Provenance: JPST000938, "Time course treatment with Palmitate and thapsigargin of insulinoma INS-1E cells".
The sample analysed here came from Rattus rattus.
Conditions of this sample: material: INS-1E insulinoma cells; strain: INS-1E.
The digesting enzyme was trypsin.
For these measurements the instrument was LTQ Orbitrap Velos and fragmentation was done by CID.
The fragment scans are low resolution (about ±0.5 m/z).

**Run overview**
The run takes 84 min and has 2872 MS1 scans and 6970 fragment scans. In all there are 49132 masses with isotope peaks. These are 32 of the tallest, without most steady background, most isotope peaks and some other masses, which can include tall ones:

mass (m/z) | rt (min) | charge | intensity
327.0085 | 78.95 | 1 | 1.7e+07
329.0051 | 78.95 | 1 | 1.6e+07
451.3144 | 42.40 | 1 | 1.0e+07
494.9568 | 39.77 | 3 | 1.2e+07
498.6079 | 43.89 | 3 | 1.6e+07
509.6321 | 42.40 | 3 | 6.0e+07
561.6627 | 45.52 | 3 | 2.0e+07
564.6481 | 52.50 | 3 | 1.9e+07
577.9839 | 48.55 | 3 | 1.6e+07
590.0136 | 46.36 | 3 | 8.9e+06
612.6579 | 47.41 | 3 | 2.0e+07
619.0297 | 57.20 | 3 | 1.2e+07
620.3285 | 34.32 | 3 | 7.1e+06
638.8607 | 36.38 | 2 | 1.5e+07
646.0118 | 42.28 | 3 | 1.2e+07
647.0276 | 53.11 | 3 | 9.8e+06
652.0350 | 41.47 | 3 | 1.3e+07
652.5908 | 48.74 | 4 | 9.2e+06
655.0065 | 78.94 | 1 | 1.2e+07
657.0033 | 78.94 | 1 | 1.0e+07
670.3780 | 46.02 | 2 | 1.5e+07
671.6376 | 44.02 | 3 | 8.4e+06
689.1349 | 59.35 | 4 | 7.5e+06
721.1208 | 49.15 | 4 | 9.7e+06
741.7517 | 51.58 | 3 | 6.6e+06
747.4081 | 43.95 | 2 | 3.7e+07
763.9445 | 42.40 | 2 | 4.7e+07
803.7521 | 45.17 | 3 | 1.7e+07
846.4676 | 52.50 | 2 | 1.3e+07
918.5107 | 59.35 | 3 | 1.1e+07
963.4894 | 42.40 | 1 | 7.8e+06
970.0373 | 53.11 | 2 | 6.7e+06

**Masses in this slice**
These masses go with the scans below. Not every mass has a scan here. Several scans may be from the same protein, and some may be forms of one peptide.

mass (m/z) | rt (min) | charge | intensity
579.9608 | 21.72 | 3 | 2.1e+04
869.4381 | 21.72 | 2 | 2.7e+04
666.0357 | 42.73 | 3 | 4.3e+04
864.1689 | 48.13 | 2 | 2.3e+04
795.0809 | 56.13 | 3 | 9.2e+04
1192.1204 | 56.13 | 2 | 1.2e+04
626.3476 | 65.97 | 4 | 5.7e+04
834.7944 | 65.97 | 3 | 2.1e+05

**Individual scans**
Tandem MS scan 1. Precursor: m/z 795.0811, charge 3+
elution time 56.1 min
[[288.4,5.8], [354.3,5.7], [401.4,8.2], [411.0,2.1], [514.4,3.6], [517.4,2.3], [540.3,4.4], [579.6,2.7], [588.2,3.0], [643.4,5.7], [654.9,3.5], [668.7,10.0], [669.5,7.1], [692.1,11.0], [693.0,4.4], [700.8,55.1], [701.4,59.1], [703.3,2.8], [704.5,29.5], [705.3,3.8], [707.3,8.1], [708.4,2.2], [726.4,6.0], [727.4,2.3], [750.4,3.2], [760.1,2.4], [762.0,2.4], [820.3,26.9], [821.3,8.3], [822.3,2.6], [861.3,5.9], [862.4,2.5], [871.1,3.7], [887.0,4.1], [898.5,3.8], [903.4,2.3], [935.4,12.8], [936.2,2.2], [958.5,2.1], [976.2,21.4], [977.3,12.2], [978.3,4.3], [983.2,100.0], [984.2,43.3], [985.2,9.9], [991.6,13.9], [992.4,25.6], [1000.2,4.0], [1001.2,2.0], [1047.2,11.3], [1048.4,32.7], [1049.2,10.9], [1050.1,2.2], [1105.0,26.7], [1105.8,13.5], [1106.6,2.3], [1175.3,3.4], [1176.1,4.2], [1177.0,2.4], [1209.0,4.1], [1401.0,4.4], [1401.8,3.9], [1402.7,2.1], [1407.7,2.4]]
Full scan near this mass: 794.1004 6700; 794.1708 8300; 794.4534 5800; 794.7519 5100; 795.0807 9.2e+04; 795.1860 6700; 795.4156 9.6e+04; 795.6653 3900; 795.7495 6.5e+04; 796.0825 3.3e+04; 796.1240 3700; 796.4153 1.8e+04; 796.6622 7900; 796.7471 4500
Ion assignments:
mz,ion
861.3,y7
976.2,y8 +D
1047.2,y9 +A
1175.3,y10 +Q
588.2,y10++
700.8,y12++ +PQ
903.4,y15++ +EIY
707.3,b3 +[iTRAQ8plex]-C[Carbamidomethyl]LE
820.3,b4 +I
983.2,b5 +Y
668.7,b8++ +PQQ
1407.7,b9 +A
704.5,b9++
935.4,b13++
992.4,b14++ +L
1048.4,b15++ +L
1105.0,b16++ +L
692.1,y12-H2O++ or y12-NH3++
708.4,b3 M+1
821.3,b4 M+1
862.4,y7 M+1
977.3,y8 M+1
984.2,b5 M+1
Interpretation: [iTRAQ8plex]-C[Carbamidomethyl]LEIYPQQADAM[Oxidation]ELLLR, probability 99%
Source protein: Ribosomal oxygenase 1 (Riox1, D3ZU57, Rattus norvegicus)

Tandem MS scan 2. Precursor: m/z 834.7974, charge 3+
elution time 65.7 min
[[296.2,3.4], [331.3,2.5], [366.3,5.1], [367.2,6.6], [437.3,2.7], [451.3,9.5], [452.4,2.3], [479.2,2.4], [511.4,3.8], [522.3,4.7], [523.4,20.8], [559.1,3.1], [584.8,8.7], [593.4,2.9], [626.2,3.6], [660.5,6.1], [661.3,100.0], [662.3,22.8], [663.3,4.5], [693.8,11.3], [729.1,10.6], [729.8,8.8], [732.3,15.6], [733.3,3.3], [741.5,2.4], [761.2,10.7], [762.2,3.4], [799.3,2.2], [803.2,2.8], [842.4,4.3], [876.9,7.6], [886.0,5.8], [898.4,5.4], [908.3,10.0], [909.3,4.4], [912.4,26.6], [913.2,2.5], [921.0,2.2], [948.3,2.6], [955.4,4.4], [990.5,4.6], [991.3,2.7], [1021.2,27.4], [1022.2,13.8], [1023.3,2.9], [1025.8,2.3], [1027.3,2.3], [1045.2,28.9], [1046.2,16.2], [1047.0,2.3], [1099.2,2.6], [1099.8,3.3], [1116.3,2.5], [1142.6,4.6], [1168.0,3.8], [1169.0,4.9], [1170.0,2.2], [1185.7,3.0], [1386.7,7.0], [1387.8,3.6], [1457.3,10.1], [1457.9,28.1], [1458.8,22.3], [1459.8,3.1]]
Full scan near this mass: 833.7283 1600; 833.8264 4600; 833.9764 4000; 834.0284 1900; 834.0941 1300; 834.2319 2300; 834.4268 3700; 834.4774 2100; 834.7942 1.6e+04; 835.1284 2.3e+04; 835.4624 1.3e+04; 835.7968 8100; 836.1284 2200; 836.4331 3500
Ion assignments:
mz,ion
451.3,y1 +K[iTRAQ8plex]
661.3,y3 +PL
732.3,y4 +A
948.3,y6 +ES
1045.2,y7 +P
523.4,y7++
741.5,y10++ +FW[Dioxidation]A
921.0,y13++ +VFI
761.2,b4
908.3,b5 +F
1021.2,b6 +I
584.8,b7++ +F
1386.7,b8 +W[Dioxidation]
693.8,b8++
729.1,b9++ +A
842.4,b11++ +PE
886.0,b12++ +S
452.4,y1 M+1
733.3,y4 M+1
762.2,b4 M+1
909.3,b5 M+1
1022.2,b6 M+1
1046.2,y7 M+1
1387.8,b8 M+1
Interpretation: [iTRAQ8plex]-EDLVFIFW[Dioxidation]APESAPLK[iTRAQ8plex], probability 90%
Source protein: Cofilin-1 (Cfl1, P45592, Rattus norvegicus)

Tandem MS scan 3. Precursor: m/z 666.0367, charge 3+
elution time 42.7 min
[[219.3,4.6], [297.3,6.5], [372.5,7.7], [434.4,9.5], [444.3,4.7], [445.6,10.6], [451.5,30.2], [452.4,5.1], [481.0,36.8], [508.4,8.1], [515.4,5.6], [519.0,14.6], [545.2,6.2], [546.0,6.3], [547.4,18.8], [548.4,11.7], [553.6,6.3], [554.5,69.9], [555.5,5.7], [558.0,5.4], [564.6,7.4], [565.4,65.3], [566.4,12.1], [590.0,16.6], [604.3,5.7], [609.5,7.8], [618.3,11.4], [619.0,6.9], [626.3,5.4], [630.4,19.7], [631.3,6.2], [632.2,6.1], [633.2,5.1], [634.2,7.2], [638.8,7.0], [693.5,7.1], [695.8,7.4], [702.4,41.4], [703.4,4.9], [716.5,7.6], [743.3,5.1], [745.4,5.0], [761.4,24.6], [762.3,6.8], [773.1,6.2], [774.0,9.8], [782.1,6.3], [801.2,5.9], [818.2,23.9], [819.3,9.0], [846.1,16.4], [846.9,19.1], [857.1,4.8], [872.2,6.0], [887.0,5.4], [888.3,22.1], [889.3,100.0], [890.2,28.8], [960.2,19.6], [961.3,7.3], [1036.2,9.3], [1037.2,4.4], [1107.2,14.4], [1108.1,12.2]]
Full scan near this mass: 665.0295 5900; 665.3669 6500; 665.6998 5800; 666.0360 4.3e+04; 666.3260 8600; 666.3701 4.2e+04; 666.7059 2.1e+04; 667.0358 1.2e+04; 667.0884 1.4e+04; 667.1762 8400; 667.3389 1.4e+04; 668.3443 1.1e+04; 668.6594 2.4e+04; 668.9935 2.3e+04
Ion assignments:
mz,ion
451.5,y1 +K[iTRAQ8plex]
565.4,y2 +N
818.2,y5 +D[Dehydrated]GV
1036.2,y7 +M[Oxidation]A
618.3,y9++ +QA
761.4,b4
960.2,b6 +QA
481.0,b6++
590.0,b8++ +M[Oxidation]A
801.2,y5-NH3
743.3,b4-H2O
445.6,y6++ or b5++
519.0,y7++ or a2
554.5,b7++ or y8++
889.3,y6 or b5
1107.2,y8 or b7
452.4,y1 M+1
566.4,y2 M+1
762.3,b4 M+1
819.3,y5 M+1
961.3,b6 M+1
1037.2,y7 M+1
Interpretation: [iTRAQ8plex]-ELTLQAM[Oxidation]AD[Dehydrated]GVNK[iTRAQ8plex], probability 85% or none of these, probability 15%
Source protein: Neuroendocrine convertase 2 (Pcsk2, P28841, Rattus norvegicus)

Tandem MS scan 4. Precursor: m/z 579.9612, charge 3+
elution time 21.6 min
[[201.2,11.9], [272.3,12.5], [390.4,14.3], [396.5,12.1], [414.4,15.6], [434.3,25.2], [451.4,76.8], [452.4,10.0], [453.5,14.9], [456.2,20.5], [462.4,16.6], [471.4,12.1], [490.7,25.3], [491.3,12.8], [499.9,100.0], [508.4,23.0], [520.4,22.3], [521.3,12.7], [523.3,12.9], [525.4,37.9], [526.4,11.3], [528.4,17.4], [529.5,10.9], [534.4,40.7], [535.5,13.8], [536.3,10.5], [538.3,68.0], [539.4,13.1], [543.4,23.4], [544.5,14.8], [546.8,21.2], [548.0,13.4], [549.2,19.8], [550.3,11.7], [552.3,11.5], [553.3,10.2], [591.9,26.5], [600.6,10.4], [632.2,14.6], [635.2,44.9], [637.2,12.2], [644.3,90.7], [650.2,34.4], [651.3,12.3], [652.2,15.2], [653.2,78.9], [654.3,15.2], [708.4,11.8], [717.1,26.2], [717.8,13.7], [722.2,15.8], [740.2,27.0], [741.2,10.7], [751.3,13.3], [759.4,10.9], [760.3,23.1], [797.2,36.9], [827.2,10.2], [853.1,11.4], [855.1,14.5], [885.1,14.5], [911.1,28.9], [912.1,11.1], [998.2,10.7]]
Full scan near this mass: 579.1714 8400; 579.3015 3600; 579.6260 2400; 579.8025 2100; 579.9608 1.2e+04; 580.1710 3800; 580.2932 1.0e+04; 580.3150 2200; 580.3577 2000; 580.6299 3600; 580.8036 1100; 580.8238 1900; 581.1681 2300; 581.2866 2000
Ion assignments:
mz,ion
451.4,y1 +K[iTRAQ8plex]
538.3,y2 +S
653.2,y3 +D
740.2,y4 +S
827.2,y5 +S
414.4,y5++
471.4,y6++ +N
650.2,b3 +[iTRAQ8plex]-EES
797.2,b4 +F
456.2,b5++ +N
998.2,b6 +S
499.9,b6++
543.4,b7++ +S
600.6,b8++ +D
644.3,b9++ +S
632.2,b3-H2O
534.4,b7-H2O++
434.3,b1 or y1-NH3
635.2,b9-H2O++ or y3-H2O
452.4,y1 M+1
539.4,y2 M+1
651.3,b3 M+1
654.3,y3 M+1
741.2,y4 M+1
Interpretation: [iTRAQ8plex]-EESFNSSDSK[iTRAQ8plex], probability 99%
Source protein: Ribosome quality control complex subunit NEMF (Nemf, A0A8I6A9M7, Rattus norvegicus)

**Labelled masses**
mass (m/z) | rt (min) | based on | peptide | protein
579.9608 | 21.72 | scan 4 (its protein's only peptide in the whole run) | [iTRAQ8plex]-EESFNSSDSK[iTRAQ8plex] | Nemf (rests on one peptide)
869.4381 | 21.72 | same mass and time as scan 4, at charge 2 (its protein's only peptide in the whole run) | [iTRAQ8plex]-EESFNSSDSK[iTRAQ8plex] | Nemf (rests on one peptide)
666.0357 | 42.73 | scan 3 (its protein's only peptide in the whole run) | [iTRAQ8plex]-ELTLQAM[Oxidation]AD[Dehydrated]GVNK[iTRAQ8plex] | Pcsk2 (rests on one peptide)
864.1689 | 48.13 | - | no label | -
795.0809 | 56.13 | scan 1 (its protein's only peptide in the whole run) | [iTRAQ8plex]-C[Carbamidomethyl]LEIYPQQADAM[Oxidation]ELLLR | Riox1 (rests on one peptide)
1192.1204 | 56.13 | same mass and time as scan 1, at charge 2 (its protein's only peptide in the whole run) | [iTRAQ8plex]-C[Carbamidomethyl]LEIYPQQADAM[Oxidation]ELLLR | Riox1 (rests on one peptide)
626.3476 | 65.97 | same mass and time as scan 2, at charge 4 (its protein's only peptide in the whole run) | [iTRAQ8plex]-EDLVFIFW[Dioxidation]APESAPLK[iTRAQ8plex] | Cfl1 (rests on one peptide)
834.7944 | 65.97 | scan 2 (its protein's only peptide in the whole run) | [iTRAQ8plex]-EDLVFIFW[Dioxidation]APESAPLK[iTRAQ8plex] | Cfl1 (rests on one peptide)